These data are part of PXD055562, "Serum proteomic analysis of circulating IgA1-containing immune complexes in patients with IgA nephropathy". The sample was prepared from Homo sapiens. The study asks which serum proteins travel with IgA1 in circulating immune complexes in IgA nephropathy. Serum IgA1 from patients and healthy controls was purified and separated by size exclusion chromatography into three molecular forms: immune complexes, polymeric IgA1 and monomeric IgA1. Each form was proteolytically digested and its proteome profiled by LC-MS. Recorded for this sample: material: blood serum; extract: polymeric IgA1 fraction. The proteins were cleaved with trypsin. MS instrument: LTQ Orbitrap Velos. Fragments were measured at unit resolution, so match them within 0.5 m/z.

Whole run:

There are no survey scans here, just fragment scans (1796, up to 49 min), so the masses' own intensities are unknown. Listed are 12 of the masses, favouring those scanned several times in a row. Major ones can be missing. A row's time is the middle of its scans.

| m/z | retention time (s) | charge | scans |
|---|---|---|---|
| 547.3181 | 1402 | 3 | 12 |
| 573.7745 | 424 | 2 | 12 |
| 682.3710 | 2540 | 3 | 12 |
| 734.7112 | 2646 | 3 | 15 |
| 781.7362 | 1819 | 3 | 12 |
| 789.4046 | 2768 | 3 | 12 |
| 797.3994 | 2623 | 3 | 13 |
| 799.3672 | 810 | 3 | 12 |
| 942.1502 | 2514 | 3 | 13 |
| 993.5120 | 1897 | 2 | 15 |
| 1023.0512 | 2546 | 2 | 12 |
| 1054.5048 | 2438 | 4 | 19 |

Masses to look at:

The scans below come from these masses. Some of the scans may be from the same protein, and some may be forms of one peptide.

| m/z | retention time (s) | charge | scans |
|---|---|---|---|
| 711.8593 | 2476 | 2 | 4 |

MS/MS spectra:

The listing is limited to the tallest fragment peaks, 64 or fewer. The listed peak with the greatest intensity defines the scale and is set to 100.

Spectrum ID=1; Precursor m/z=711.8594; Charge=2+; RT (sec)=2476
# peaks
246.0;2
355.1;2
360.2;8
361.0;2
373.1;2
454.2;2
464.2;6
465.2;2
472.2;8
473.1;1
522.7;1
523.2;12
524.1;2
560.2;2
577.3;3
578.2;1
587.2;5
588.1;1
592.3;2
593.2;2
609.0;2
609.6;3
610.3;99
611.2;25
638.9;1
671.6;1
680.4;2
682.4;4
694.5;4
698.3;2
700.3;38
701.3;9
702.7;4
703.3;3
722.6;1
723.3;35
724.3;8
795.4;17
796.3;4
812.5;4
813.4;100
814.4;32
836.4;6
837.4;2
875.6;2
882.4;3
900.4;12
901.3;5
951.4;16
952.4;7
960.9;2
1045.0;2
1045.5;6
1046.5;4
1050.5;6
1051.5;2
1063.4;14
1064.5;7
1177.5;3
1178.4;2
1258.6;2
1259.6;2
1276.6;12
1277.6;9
What each peak is: 610.3 y5 | 723.3 y6 +L | 1063.4 y9 +DPK | 360.2 b3 +TEE | 700.3 b6 +DPK | 813.4 b7 +L | 1276.6 b11 | 593.2 y5-NH3 | 1045.5 y9-H2O | 523.2 y9-H2O++ | 682.4 b6-H2O | 795.4 b7-H2O | 1258.6 b11-H2O | 702.7 prec-H2O++ | 361.0 b3 isotope | 611.2 y5 isotope | 701.3 b6 isotope | 724.3 y6 isotope | 814.4 b7 isotope | 1064.5 y9 isotope | 1277.6 b11 isotope
Candidate: TEEDPKLFQSTK
Assignment confidence: 0.95

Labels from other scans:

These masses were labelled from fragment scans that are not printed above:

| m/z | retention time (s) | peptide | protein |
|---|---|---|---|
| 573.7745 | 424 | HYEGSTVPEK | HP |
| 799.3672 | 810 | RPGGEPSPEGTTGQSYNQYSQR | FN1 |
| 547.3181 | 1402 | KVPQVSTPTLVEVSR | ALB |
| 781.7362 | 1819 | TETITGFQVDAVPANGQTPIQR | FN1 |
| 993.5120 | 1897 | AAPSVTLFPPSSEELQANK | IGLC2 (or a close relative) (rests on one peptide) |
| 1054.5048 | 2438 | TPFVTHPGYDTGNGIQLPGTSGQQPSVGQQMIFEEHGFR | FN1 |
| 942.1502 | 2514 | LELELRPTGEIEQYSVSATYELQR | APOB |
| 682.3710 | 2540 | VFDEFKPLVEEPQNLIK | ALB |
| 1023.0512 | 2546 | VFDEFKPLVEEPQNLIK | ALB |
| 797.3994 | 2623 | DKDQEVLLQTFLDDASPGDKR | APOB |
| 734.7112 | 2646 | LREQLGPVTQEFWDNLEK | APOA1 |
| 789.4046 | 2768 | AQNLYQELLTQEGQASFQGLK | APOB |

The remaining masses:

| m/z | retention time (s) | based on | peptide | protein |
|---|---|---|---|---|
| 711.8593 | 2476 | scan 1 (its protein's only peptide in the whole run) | TEEDPKLFQSTK | PITPNM2 (rests on one peptide) |